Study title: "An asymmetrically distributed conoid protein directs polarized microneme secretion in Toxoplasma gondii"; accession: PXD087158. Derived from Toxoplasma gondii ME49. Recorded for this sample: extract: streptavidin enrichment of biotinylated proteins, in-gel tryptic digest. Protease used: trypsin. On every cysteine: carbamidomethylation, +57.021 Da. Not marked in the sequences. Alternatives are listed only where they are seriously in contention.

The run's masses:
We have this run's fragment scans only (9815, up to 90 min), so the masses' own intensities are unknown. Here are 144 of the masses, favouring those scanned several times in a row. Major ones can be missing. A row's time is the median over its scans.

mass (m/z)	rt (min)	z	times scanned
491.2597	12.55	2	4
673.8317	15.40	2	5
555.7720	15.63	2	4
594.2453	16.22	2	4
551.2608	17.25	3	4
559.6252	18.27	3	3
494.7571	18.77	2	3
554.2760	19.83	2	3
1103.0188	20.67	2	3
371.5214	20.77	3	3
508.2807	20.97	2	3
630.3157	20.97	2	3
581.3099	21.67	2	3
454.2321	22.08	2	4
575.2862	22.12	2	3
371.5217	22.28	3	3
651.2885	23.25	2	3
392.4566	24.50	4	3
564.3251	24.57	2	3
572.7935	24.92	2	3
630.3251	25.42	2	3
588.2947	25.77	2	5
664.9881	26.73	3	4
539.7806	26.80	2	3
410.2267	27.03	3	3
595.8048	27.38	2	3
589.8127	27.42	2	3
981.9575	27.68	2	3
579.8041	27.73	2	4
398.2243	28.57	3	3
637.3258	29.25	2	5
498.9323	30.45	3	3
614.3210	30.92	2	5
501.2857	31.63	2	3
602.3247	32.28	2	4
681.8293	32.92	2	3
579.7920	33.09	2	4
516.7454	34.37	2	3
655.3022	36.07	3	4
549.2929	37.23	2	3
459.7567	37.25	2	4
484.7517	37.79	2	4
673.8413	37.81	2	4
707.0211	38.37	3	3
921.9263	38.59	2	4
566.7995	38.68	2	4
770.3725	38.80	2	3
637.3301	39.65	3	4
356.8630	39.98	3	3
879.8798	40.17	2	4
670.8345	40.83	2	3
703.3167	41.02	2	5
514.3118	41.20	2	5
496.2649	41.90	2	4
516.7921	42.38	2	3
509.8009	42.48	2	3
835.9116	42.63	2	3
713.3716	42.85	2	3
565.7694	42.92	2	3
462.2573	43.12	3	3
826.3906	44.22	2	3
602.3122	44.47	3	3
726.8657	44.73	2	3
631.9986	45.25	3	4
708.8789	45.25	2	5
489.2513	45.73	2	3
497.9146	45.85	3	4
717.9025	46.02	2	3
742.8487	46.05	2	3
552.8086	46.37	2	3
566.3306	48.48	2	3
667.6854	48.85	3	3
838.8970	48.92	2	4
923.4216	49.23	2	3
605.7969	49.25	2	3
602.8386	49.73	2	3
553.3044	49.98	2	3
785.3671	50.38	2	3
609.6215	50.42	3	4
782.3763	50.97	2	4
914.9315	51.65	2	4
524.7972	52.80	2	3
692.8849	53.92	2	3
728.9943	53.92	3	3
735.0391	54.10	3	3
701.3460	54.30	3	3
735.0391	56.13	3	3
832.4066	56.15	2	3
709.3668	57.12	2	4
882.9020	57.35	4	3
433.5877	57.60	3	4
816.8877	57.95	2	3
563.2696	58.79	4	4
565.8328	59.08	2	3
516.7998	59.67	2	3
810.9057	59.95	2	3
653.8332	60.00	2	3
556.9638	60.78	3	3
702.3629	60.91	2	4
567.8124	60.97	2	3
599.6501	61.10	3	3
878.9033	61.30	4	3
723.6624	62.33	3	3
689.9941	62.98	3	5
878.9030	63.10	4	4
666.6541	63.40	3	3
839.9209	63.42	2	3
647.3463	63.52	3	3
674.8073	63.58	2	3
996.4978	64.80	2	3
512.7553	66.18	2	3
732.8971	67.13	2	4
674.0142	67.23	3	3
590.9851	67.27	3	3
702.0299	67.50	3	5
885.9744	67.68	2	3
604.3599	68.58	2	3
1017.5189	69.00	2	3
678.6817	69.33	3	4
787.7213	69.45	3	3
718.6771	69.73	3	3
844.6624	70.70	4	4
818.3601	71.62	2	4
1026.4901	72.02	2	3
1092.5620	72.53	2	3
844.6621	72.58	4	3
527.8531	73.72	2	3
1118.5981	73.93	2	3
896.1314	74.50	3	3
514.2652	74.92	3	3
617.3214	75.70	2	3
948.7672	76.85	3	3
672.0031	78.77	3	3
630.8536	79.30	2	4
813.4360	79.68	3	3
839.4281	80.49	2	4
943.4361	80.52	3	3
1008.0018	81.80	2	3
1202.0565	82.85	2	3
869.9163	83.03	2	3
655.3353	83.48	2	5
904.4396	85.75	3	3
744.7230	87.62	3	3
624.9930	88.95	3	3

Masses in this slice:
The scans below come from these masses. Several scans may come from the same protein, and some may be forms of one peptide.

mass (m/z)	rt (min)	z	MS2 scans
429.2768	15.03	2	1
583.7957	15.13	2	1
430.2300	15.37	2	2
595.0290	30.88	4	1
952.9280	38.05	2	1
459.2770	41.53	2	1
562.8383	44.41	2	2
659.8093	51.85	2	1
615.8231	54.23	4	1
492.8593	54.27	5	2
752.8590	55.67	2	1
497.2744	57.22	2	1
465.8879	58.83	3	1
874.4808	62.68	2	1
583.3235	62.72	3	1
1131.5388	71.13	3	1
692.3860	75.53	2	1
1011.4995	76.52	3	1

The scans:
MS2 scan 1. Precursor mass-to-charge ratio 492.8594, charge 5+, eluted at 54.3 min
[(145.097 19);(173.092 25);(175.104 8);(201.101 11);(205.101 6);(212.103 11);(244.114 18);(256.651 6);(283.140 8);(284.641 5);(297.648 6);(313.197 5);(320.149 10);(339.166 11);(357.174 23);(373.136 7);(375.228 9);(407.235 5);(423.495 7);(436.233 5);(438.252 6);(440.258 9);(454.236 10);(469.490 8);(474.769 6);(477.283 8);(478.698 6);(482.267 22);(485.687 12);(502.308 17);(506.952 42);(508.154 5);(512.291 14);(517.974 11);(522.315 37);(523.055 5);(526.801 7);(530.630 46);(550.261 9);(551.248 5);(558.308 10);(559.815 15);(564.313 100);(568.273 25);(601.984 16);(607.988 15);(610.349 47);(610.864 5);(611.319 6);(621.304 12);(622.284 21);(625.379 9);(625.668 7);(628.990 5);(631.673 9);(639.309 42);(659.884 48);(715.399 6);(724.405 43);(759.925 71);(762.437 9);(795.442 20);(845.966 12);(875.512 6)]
Proposed peptides:
1. QDLPNAMTAAEVTDKLHLHSIR [99%]
Protein: ADP ribosylation factor ARF1 (ARF1, S8GTP2)
Fragment ions:
145.097,internal-TA-CO
173.092,internal-TA
212.103,internal-PN
256.651,y4 2+
283.140,internal-PNA
313.197,y5 2+
339.166,b3-H2O
357.174,b3
407.235,y10 3+
440.258,y11 3+
502.308,y8 2+
506.952,y13 3+
512.291,y4
530.630,y14 3+
550.261,b5-H2O
551.248,b5-NH3
564.313,y15 3+
568.273,b5
607.988,y16 3+
610.349,y10 2+
611.319,a6
621.304,b6-H2O
622.284,b6-NH3
625.379,y5
631.673,y17 3+
639.309,b6
659.884,y11 2+
715.399,y12-H2O 2+
724.405,y12 2+
759.925,y13 2+
762.437,y6
795.442,y14 2+
845.966,y15 2+

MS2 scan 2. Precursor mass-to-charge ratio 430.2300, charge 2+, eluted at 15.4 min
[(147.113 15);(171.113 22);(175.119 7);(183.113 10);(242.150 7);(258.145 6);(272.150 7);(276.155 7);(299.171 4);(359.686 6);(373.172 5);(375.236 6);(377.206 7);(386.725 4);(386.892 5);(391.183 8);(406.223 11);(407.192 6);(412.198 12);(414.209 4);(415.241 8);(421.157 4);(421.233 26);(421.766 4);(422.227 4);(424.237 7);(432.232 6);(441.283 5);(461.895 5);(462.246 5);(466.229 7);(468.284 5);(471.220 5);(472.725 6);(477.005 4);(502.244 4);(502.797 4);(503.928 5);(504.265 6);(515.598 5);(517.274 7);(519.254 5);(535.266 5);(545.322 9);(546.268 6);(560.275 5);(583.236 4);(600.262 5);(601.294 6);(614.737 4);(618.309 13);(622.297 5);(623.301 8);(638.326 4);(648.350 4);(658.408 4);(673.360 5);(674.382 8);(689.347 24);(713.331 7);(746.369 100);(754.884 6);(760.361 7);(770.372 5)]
Proposed peptides:
1. LGANIDEK [99%]
Protein: FAD Malate-dehydrogenase (MDH-FAD) (TGME49_288500, S8GHC9)
Fragment ions:
147.113,y1
171.113,b2
242.150,b3
258.145,y2-H2O
276.155,y2
299.171,internal-ANI
373.172,y3-H2O
391.183,y3
504.265,y4
618.309,y5
689.347,y6
746.369,y7

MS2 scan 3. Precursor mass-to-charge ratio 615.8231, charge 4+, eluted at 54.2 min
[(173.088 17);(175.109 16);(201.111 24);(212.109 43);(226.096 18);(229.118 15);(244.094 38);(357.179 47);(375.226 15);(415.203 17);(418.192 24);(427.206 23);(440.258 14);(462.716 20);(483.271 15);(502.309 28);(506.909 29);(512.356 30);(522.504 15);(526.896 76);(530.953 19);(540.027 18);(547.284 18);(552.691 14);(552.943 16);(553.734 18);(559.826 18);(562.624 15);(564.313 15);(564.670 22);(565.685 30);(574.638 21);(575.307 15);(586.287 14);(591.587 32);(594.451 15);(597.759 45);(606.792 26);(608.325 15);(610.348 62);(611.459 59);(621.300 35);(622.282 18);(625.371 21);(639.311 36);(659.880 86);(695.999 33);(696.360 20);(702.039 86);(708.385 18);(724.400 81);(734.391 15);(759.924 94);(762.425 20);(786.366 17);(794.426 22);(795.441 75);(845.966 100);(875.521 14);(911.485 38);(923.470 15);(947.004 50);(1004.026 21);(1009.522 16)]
Same neutral mass as scan 1, in a different charge state and at about the same time. Recurring here: that scan's y10 2+, y11 2+, y11 3+, y12 2+, y13 2+, y14 2+, y15 2+ and y15 3+.
Proposed peptides:
1. QDLPNAMTAAEVTDKLHLHSIR [99%]
Protein: ADP ribosylation factor ARF1 (ARF1, S8GTP2)
Fragment ions:
229.118,internal-DL
244.094,b2
357.179,b3
440.258,y11 3+
483.271,y12 3+
502.309,y8 2+
559.826,y9 2+
564.313,y15 3+
610.348,y10 2+
621.300,b6-H2O
622.282,b6-NH3
625.371,y5
639.311,b6
659.880,y11 2+
702.039,y19 3+
724.400,y12 2+
759.924,y13 2+
795.441,y14 2+
845.966,y15 2+
875.521,y7
911.485,y16 2+
947.004,y17 2+
1004.026,y18 2+

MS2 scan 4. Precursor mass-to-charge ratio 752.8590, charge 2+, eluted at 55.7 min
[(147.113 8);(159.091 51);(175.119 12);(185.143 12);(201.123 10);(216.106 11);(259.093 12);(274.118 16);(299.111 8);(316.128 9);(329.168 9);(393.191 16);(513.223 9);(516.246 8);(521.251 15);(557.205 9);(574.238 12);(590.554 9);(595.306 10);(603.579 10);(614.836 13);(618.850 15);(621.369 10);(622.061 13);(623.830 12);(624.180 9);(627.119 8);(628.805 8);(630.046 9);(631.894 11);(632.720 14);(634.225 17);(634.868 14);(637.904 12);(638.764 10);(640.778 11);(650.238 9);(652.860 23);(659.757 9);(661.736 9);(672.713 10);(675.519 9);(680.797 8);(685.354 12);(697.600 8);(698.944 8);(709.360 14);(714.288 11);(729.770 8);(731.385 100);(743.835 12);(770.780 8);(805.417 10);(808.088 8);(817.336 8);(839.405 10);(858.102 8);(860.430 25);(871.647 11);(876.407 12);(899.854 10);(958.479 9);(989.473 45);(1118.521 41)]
Proposed peptides:
1. LSWEEEPLGASMR [99%]
Protein: phosphatidylserine decarboxylase (TGME49_269920, S8F4I9)
Fragment ions:
159.091,Imm-W
175.119,y1
201.123,b2
393.191,y3
516.246,b4
521.251,y5
731.385,y7
860.430,y8
989.473,y9
1118.521,y10

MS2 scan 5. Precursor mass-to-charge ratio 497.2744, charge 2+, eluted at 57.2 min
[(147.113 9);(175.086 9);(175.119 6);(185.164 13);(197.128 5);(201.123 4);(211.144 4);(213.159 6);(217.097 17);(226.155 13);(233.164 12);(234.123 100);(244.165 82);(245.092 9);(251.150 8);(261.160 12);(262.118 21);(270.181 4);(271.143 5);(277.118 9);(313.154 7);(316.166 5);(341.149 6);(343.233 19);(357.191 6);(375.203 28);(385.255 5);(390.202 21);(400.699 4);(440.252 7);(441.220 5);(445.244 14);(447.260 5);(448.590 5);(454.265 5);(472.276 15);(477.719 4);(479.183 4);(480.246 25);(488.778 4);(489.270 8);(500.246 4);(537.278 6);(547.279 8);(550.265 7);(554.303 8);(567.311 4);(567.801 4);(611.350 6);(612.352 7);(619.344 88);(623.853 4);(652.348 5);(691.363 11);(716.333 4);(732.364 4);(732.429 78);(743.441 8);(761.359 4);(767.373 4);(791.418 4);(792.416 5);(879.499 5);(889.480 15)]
Proposed peptides:
1. NFLFEVPK [99%]
Protein: FAD Malate-dehydrogenase (MDH-FAD) (TGME49_288500, S8GHC9)
Fragment ions:
147.113,y1
197.128,internal-VP
226.155,y2-H2O
233.164,internal-FL-CO
234.123,a2
244.165,y2
245.092,b2-NH3
261.160,internal-FL
262.118,b2
277.118,internal-FE
343.233,y3
357.191,b3-H2O
375.203,b3
390.202,internal-LFE
440.252,y7 2+
454.265,y4-H2O
472.276,y4
489.270,internal-LFEV
619.344,y5
732.364,b6-H2O
732.429,y6
879.499,y7

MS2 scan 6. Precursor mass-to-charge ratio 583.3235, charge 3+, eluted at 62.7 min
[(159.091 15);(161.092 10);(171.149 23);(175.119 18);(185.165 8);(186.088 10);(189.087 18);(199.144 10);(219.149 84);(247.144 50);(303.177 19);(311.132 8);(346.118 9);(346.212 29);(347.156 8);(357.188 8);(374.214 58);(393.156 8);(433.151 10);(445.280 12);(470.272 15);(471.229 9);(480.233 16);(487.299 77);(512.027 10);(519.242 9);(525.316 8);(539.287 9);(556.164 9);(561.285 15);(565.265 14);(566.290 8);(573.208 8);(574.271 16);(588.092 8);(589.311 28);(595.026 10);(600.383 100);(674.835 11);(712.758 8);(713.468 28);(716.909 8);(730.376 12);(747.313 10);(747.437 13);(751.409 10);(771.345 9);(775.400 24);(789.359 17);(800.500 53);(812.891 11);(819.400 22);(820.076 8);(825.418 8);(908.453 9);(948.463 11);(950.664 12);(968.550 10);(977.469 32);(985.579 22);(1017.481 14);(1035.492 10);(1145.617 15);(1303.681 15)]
Proposed peptides:
1. FVVVSACGQSLLLAQR [99%]
Protein: FAD Malate-dehydrogenase (MDH-FAD) (TGME49_288500, S8GHC9)
Fragment ions:
171.149,internal-VV-CO
175.119,y1
186.088,internal-GQ
199.144,internal-VV
219.149,a2
247.144,b2
303.177,y2
346.118,internal-CGQ
346.212,b3
357.188,y3-NH3
374.214,y3
433.151,internal-CGQS
445.280,b4
470.272,y4-NH3
487.299,y4
600.383,y5
713.468,y6
751.409,y14 2+
800.500,y7
948.463,b9
968.550,y9-NH3
985.579,y9
1017.481,b10-H2O
1035.492,b10
1145.617,y10
1303.681,y12

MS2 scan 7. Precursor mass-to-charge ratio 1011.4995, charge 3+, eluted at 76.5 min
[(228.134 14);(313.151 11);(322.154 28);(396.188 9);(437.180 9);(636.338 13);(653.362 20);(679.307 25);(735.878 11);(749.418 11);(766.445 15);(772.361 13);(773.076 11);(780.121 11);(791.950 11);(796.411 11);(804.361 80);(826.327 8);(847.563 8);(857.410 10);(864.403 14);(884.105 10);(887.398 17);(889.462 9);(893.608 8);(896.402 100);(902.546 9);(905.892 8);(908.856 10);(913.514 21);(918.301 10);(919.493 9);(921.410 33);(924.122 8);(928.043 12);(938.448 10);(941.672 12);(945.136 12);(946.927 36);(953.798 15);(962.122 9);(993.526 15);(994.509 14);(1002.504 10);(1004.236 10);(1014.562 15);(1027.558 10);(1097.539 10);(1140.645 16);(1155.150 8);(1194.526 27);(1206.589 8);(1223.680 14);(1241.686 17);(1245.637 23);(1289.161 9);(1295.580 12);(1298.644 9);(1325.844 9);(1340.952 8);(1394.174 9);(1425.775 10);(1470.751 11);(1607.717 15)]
Proposed peptides:
1. INPGTGIIFNITPSPGGTTCLGNAELDM[Oxidation]R [99%]
Protein: FAD Malate-dehydrogenase (MDH-FAD) (TGME49_288500, S8GHC9)
Fragment ions:
228.134,b2
313.151,internal-PGTG
322.154,y2
396.188,internal-PSPGG
437.180,y3
636.338,b7-NH3
653.362,b7
679.307,y5
749.418,b8-NH3
766.445,b8
772.361,y15-CH4SO 2+
804.361,y15 2+
857.410,y8-CH4SO
864.403,y17-CH4SO 2+
887.398,y17-H2O 2+
896.402,y17 2+
913.514,b9
921.410,y8
946.927,y18 2+
1027.558,b10
1140.645,b11
1194.526,y10
1223.680,b12-H2O
1241.686,b12
1295.580,y11
1394.174,y27-H2O 2+
1425.775,b14
1607.717,y15

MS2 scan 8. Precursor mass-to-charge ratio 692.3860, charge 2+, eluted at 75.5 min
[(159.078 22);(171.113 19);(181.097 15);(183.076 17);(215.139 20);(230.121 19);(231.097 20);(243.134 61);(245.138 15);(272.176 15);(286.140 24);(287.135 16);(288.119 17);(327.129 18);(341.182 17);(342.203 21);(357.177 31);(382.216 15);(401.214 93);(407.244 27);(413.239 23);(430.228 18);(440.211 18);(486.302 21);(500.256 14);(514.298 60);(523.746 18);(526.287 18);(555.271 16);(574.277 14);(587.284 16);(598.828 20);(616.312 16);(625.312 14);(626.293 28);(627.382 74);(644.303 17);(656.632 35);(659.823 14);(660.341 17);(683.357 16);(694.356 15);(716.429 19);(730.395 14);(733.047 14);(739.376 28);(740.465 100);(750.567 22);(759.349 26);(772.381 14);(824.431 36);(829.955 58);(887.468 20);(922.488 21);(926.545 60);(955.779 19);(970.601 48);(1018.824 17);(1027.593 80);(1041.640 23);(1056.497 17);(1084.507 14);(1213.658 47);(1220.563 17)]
Proposed peptides:
1. GIDATWILLPER [99%]
Protein: phosphatidylserine decarboxylase (TGME49_269920, S8F4I9)
Fragment ions:
171.113,b2
286.140,b3
287.135,y2-NH3
288.119,internal-DAT
357.177,b4
401.214,y3
440.211,b5-H2O
514.298,y4
616.312,a6
626.293,b6-H2O
627.382,y5
644.303,b6
739.376,b7-H2O
740.465,y6
926.545,y7
1027.593,y8
1213.658,y10

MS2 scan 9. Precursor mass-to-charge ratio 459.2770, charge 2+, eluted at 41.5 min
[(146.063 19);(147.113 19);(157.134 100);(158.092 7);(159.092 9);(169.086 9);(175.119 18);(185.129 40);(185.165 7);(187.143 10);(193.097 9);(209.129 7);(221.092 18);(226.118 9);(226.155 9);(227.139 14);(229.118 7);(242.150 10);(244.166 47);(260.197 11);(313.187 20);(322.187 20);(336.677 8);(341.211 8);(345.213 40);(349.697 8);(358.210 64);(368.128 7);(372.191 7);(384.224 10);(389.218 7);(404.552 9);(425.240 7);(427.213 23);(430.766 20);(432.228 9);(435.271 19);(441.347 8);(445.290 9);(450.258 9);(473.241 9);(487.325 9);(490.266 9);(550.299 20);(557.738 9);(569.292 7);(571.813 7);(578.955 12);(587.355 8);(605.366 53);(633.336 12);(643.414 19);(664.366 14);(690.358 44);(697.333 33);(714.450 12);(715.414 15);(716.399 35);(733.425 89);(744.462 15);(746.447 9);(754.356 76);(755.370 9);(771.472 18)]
Proposed peptides:
1. ALQFLTPK [99%]
Protein: Nascent polypeptide-associated complex subunit beta (TGME49_257090, S8GBN3)
Fragment ions:
147.113,y1
157.134,a2
185.129,b2
226.155,y2-H2O
227.139,y2-NH3
242.150,internal-LQ
244.166,y2
313.187,b3
345.213,y3
358.210,y6-H2O 2+
389.218,internal-LQF
490.266,internal-QFLT
587.355,y5-H2O
605.366,y5
715.414,y6-H2O
716.399,y6-NH3
733.425,y6

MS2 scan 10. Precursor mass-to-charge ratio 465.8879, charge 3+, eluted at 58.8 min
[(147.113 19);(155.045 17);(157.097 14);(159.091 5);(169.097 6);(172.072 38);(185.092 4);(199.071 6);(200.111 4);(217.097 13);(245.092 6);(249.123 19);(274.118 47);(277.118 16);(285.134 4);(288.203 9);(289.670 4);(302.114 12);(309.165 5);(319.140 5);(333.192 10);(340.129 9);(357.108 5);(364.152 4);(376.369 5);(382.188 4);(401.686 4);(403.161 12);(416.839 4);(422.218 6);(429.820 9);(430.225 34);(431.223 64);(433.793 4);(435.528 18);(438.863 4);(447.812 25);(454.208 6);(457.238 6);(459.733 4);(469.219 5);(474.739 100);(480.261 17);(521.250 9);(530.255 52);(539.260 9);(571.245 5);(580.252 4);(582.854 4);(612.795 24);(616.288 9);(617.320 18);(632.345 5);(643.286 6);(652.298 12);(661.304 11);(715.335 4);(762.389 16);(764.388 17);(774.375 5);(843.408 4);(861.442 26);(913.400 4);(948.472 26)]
Proposed peptides:
1. GNFESPFHFWK [99%]
Protein: phosphatidylserine decarboxylase (TGME49_269920, S8F4I9)
Fragment ions:
147.113,y1
155.045,b2-NH3
157.097,internal-SP-CO
159.091,Imm-W
172.072,b2
185.092,internal-SP
249.123,internal-FE-CO
277.118,internal-FE
285.134,internal-FH
302.114,b3-NH3
309.165,y4 2+
319.140,b3
333.192,y2
364.152,internal-FES
382.188,internal-PFH
431.223,y6 2+
469.219,internal-SPFH
474.739,y7 2+
480.261,y3
530.255,y8-H2O 2+
539.260,y8 2+
612.795,y9 2+
617.320,y4
661.304,y10-NH3 2+
715.335,internal-PFHFW
764.388,y5
861.442,y6
948.472,y7

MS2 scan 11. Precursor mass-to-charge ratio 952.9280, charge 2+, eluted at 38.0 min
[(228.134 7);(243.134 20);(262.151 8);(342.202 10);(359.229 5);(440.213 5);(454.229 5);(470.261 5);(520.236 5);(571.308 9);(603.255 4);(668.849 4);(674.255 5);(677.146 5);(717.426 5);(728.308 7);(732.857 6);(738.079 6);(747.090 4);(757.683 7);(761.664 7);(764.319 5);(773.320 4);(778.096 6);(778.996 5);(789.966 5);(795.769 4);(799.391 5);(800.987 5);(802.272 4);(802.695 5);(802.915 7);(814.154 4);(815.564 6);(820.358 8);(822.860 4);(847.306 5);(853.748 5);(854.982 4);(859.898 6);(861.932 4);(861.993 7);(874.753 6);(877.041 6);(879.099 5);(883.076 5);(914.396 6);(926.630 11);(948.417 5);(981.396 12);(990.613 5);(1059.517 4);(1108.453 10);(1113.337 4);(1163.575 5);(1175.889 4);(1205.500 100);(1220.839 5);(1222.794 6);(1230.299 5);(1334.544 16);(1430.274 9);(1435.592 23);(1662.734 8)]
Proposed peptides:
1. IEVQTEPCQGGWEESR [99%]
Protein: phosphatidylserine decarboxylase (TGME49_269920, S8F4I9)
Fragment ions:
228.134,internal-VQ
243.134,b2
262.151,y2
342.202,b3
470.261,b4
520.236,y4
571.308,b5
603.255,y10 2+
773.320,y13-H2O 2+
820.358,y7
822.860,y14-H2O 2+
948.417,y8
1108.453,y9
1205.500,y10
1334.544,y11
1435.592,y12

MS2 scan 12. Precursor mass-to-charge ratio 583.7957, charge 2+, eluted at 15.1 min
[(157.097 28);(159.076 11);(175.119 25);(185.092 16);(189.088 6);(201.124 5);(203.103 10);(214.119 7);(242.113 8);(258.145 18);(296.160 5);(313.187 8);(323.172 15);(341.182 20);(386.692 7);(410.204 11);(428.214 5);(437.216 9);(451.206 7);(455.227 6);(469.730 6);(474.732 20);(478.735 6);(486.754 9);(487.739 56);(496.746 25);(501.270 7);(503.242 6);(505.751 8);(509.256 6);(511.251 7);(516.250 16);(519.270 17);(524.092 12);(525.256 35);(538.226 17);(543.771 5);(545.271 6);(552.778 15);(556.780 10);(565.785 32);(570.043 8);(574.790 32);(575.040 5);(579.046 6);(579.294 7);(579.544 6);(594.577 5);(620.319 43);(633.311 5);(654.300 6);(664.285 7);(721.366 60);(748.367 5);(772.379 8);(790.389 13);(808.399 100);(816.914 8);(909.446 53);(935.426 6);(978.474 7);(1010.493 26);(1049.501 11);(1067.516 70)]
Proposed peptides:
1. VGTTSTTCAIR [99%]
Protein: phosphatidylserine decarboxylase (TGME49_269920, S8F4I9)
Fragment ions:
157.097,b2
159.076,internal-GT
175.119,y1
185.092,internal-TT-H2O
189.088,internal-TS
203.103,internal-TT
258.145,b3
341.182,b4-H2O
428.214,b5-H2O
455.227,y8 2+
496.746,y9-H2O 2+
505.751,y9 2+
519.270,y4
525.256,y10-H2O 2+
574.790,precursor-H2O 2+
620.319,y5
721.366,y6
790.389,y7-H2O
808.399,y7
909.446,y8
1010.493,y9
1049.501,y10-H2O
1067.516,y10

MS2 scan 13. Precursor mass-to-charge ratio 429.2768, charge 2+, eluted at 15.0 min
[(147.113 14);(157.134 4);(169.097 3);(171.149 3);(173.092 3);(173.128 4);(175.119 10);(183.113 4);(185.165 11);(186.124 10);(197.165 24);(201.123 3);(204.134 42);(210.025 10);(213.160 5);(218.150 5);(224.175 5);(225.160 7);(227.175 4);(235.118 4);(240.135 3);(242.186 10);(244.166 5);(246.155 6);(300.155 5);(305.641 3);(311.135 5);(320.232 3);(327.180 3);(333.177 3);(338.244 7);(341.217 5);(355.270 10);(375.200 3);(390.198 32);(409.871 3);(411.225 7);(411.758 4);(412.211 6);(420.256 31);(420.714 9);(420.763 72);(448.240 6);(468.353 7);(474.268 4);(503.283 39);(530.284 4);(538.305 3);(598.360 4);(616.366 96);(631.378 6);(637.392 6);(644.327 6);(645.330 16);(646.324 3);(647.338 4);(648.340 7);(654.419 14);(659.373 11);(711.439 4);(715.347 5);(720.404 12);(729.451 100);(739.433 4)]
Proposed peptides:
1. KLLLGEGK [99%]
Protein: FAD Malate-dehydrogenase (MDH-FAD) (TGME49_288500, S8GHC9)
Fragment ions:
147.113,y1
186.124,y2-H2O
204.134,y2
224.175,b2-H2O
225.160,b2-NH3
227.175,internal-LL
242.186,b2
300.155,internal-LGE
333.177,y3
338.244,b3-NH3
355.270,b3
390.198,y4
420.763,precursor-NH3 2+
468.353,b4
503.283,y5
598.360,y6-H2O
616.366,y6
637.392,b6-NH3
654.419,b6
711.439,b7
729.451,y7

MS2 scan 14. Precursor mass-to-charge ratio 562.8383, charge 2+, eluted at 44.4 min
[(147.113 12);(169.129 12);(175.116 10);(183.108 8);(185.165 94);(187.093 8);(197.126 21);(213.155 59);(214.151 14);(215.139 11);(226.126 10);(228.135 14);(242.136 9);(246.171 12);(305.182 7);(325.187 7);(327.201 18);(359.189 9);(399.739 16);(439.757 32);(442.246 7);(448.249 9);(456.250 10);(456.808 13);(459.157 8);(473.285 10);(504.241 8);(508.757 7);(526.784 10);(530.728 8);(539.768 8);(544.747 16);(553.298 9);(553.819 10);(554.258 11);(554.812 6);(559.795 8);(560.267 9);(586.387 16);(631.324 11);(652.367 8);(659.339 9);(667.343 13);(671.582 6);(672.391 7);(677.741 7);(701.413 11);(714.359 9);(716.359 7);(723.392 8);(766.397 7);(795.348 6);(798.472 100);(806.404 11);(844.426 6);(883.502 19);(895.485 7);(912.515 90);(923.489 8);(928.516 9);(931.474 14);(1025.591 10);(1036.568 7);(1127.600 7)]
Proposed peptides:
1. VINPDINLVK [99%]
Protein: FAD Malate-dehydrogenase (MDH-FAD) (TGME49_288500, S8GHC9)
Fragment ions:
147.113,y1
185.165,a2
228.135,internal-IN
325.187,internal-INP
327.201,b3
399.739,y7 2+
448.249,y8-NH3 2+
553.298,internal-PDINL
586.387,y5
652.367,b6
701.413,y6
766.397,b7
798.472,y7
895.485,y8-NH3
912.515,y8
1025.591,y9

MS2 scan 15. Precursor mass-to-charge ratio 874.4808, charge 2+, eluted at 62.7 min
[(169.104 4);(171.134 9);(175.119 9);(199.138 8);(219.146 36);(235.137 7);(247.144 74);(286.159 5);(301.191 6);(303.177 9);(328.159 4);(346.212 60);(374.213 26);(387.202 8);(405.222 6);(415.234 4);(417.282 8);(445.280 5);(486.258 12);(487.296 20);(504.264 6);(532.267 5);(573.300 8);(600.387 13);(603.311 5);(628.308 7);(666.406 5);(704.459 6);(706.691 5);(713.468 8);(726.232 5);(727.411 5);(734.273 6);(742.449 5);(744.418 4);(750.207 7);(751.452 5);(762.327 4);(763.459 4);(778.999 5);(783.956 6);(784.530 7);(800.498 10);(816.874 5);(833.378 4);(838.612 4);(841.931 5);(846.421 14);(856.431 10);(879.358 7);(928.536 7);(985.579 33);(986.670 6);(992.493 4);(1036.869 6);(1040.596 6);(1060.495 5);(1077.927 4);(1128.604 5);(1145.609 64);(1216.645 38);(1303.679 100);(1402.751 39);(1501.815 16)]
The same neutral mass as scan 6, in a different charge state and at about the same time. Shared peaks include that scan's y3, y4, y5, y6, y7, y9, y10 and y12.
Proposed peptides:
1. FVVVSACGQSLLLAQR [99%]
Protein: FAD Malate-dehydrogenase (MDH-FAD) (TGME49_288500, S8GHC9)
Fragment ions:
175.119,y1
219.146,a2
247.144,b2
303.177,y2
346.212,b3
374.213,y3
445.280,b4
487.296,y4
600.387,y5
713.468,y6
800.498,y7
985.579,y9
1145.609,y10
1216.645,y11
1303.679,y12
1402.751,y13
1501.815,y14

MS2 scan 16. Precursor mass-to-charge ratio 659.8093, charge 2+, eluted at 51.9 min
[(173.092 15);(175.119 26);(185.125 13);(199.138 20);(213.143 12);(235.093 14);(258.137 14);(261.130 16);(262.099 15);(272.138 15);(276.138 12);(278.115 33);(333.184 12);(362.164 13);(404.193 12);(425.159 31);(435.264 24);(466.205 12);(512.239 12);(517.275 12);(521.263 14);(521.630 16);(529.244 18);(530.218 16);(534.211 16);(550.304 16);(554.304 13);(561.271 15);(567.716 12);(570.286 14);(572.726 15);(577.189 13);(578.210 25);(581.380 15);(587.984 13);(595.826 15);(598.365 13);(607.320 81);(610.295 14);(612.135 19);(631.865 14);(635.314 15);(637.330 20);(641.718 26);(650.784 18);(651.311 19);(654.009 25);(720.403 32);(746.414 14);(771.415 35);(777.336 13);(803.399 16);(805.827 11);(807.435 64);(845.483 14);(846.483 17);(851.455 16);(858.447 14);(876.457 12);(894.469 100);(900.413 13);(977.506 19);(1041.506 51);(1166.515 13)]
Proposed peptides:
1. YNM[Oxidation]SSIGDFLR [99%]
Protein: FAD Malate-dehydrogenase (MDH-FAD) (TGME49_288500, S8GHC9)
Fragment ions:
175.119,y1
278.115,b2
435.264,y3
521.263,y9 2+
550.304,y4
607.320,y5
720.403,y6
807.435,y7
876.457,y8-H2O
894.469,y8
977.506,y9-CH4SO
1041.506,y9

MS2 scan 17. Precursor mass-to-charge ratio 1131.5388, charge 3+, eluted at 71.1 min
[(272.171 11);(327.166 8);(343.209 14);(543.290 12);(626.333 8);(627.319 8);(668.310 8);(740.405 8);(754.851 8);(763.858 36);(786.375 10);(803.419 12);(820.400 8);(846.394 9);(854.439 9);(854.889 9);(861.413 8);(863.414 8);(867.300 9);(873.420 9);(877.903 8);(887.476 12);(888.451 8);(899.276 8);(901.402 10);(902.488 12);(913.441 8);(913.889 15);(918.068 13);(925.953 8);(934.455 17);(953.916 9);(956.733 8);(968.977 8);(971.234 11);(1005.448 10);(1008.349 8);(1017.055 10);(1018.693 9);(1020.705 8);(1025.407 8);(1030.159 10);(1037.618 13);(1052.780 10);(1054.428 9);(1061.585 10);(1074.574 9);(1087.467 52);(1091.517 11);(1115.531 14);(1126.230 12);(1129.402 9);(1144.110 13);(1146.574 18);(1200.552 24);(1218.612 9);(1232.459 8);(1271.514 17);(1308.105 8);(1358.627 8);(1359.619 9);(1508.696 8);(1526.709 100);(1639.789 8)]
Proposed peptides:
1. NKQQQLFCVACQTFLPASALGEDQDAEAPR [90%]
Protein: Sjogren's syndrome/scleroderma autoantigen 1 (Autoantigen p27) protein (TGME49_212260, S8GEK6)
Fragment ions:
272.171,y2
327.166,internal-PASA
343.209,y3
543.290,y5
627.319,b5
740.405,b6
754.851,y15-H2O 2+
763.858,y15 2+
786.375,y7
820.400,y16 2+
887.476,b7
901.402,y8
1087.467,y10
1146.574,b9
1200.552,y11
1358.627,y13
1359.619,b11-H2O
1508.696,y15-H2O
1526.709,y15
1639.789,y16

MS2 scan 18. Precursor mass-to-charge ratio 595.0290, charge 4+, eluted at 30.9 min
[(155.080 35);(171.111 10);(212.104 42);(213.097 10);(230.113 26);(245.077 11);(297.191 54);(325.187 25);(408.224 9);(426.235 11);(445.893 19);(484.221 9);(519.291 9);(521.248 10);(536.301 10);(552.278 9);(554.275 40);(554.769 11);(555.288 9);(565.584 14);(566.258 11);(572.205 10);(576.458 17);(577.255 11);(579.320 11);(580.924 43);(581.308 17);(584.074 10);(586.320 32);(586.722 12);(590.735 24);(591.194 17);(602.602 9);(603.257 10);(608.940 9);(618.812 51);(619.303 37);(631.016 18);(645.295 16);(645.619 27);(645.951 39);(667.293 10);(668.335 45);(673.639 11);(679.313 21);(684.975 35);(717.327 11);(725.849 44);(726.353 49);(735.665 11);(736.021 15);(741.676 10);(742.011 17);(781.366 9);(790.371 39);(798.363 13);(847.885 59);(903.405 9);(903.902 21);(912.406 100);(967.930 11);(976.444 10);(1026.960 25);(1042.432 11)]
Proposed peptides:
1. GPGLTQEDEDVEERDKEQFR [98%]
Protein: Sjogren's syndrome/scleroderma autoantigen 1 (Autoantigen p27) protein (TGME49_212260, S8GEK6)
Fragment ions:
155.080,b2
171.111,internal-GL
212.104,b3
230.113,internal-TQ
245.077,internal-ED
297.191,a4
325.187,b4
408.224,b5-H2O
426.235,b5
445.893,y10 3+
554.275,y8 2+
668.335,y10 2+
684.975,y16 3+
725.849,y11 2+
726.353,y11 2+ M+1
741.676,y18 3+
742.011,y18 3+ M+1
781.366,y12-H2O 2+
790.371,y12 2+
798.363,b8
847.885,y13 2+
903.405,y14-H2O 2+
912.406,y14 2+
967.930,y15-NH3 2+
976.444,y15 2+
1026.960,y16 2+
1042.432,b10

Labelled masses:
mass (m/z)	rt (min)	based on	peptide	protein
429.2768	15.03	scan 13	KLLLGEGK	FAD Malate-dehydrogenase (MDH-FAD) (S8GHC9)
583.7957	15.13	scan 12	VGTTSTTCAIR	phosphatidylserine decarboxylase (S8F4I9)
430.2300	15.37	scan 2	LGANIDEK	FAD Malate-dehydrogenase (MDH-FAD) (S8GHC9)
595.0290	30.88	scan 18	GPGLTQEDEDVEERDKEQFR	Sjogren's syndrome/scleroderma autoantigen 1 (Autoantigen p27) protein (S8GEK6)
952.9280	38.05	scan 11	IEVQTEPCQGGWEESR	phosphatidylserine decarboxylase (S8F4I9)
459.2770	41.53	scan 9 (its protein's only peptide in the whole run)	ALQFLTPK	Nascent polypeptide-associated complex subunit beta (S8GBN3) (rests on one peptide)
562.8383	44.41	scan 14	VINPDINLVK	FAD Malate-dehydrogenase (MDH-FAD) (S8GHC9)
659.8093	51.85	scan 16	YNM[Oxidation]SSIGDFLR	FAD Malate-dehydrogenase (MDH-FAD) (S8GHC9)
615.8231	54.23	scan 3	QDLPNAMTAAEVTDKLHLHSIR	ARF1
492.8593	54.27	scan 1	QDLPNAMTAAEVTDKLHLHSIR	ARF1
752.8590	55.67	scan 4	LSWEEEPLGASMR	phosphatidylserine decarboxylase (S8F4I9)
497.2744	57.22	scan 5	NFLFEVPK	FAD Malate-dehydrogenase (MDH-FAD) (S8GHC9)
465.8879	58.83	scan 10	GNFESPFHFWK	phosphatidylserine decarboxylase (S8F4I9)
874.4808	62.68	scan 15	FVVVSACGQSLLLAQR	FAD Malate-dehydrogenase (MDH-FAD) (S8GHC9)
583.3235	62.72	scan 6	FVVVSACGQSLLLAQR	FAD Malate-dehydrogenase (MDH-FAD) (S8GHC9)
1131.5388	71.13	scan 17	NKQQQLFCVACQTFLPASALGEDQDAEAPR	Sjogren's syndrome/scleroderma autoantigen 1 (Autoantigen p27) protein (S8GEK6)
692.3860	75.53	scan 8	GIDATWILLPER	phosphatidylserine decarboxylase (S8F4I9)
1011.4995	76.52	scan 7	INPGTGIIFNITPSPGGTTCLGNAELDM[Oxidation]R	FAD Malate-dehydrogenase (MDH-FAD) (S8GHC9)

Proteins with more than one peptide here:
- Scans 2, 5, 6, 7, 13, 14, 15 and 16: 7 peptides of FAD Malate-dehydrogenase (MDH-FAD) (TGME49_288500, S8GHC9). These scans cover residues 317-332, 399-419, 437-444, 486-522 and 528-535 of its 550 residues.
- Scans 4, 8, 10, 11 and 12: 5 peptides of phosphatidylserine decarboxylase (TGME49_269920, S8F4I9). These scans cover residues 639-651, 732-742, 885-896 and 923-949 of its 968 residues.
- Scans 17 and 18: 2 peptides of Sjogren's syndrome/scleroderma autoantigen 1 (Autoantigen p27) protein (TGME49_212260, S8GEK6). These scans cover residues 63-92 and 195-214 of its 351 residues.